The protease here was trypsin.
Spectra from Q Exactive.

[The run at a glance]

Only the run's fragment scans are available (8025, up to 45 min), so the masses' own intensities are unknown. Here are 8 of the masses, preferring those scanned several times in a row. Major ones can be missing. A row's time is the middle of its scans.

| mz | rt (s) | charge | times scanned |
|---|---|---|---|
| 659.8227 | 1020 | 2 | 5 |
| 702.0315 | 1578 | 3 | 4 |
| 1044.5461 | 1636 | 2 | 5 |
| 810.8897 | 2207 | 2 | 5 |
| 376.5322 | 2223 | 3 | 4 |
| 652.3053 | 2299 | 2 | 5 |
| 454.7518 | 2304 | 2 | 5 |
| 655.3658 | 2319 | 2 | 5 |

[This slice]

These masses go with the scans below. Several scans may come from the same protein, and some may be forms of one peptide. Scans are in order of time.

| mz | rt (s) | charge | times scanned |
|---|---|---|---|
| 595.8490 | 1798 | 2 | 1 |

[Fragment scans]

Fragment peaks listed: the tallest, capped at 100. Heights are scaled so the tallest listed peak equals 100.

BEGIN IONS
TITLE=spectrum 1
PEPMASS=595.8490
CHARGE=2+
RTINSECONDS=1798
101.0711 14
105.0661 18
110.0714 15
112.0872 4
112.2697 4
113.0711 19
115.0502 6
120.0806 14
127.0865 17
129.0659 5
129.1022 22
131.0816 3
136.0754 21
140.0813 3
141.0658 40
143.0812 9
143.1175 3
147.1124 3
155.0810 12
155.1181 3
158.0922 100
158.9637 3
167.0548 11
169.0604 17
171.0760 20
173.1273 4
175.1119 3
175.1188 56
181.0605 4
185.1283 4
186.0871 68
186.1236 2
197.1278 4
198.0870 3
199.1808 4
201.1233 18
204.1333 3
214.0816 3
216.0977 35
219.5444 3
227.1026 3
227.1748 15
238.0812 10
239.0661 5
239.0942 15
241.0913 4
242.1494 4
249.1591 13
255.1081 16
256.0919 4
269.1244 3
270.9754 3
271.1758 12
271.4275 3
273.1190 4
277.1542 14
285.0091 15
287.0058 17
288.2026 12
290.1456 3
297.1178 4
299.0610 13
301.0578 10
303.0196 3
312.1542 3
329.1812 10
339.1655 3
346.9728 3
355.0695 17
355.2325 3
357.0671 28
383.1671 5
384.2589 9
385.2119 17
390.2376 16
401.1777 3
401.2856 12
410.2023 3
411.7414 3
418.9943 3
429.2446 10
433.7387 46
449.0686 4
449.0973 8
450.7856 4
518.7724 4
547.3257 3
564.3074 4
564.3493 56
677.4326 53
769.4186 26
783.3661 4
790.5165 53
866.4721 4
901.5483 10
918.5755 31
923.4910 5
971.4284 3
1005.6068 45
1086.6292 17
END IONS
Assignments: {"y(1)": 175.12, "y(2)": 288.20, "y(3)": 401.29, "y(4)": 564.35, "y(5)": 677.43, "y(6)": 790.52, "y(7)": 918.58, "y(8)": 1005.61, "b(2)": 186.09, "b(3)": 273.12, "b(4)": 401.18, "y(2)-NH3": 271.18, "y(3)-NH3": 384.26, "y(4)-NH3": 547.33, "y(7)-NH3": 901.55, "b(2)-NH3": 169.06, "b(3)-H2O": 255.11, "b(3)-NH3": 256.09, "b(4)-H2O": 383.17, "a(2)": 158.09, "SQ-H2O internal": 198.09, "LI-CO internal": 199.18, "SQ internal": 216.10, "LI internal": 227.17, "QL internal": 242.15, "IY-CO internal": 249.16, "IY internal": 277.15, "SQL internal": 329.18, "QLI internal": 355.23, "LIY internal": 390.24, "Q immonium": 101.07, "R-NH3 immonium": 112.09, "Y immonium": 136.08}
Match: NASQLIYLLR
Est. probability: 99%

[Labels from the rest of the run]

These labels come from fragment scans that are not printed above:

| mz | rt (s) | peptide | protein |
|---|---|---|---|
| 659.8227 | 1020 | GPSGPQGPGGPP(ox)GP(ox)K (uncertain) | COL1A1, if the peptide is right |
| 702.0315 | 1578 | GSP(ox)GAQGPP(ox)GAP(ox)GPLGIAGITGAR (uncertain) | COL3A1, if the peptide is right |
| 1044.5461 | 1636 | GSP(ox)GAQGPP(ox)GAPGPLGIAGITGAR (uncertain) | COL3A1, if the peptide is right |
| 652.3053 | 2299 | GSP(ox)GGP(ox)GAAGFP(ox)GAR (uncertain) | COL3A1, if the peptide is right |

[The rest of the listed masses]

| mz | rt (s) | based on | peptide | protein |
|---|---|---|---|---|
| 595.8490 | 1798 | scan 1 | NASQLIYLLR | - |
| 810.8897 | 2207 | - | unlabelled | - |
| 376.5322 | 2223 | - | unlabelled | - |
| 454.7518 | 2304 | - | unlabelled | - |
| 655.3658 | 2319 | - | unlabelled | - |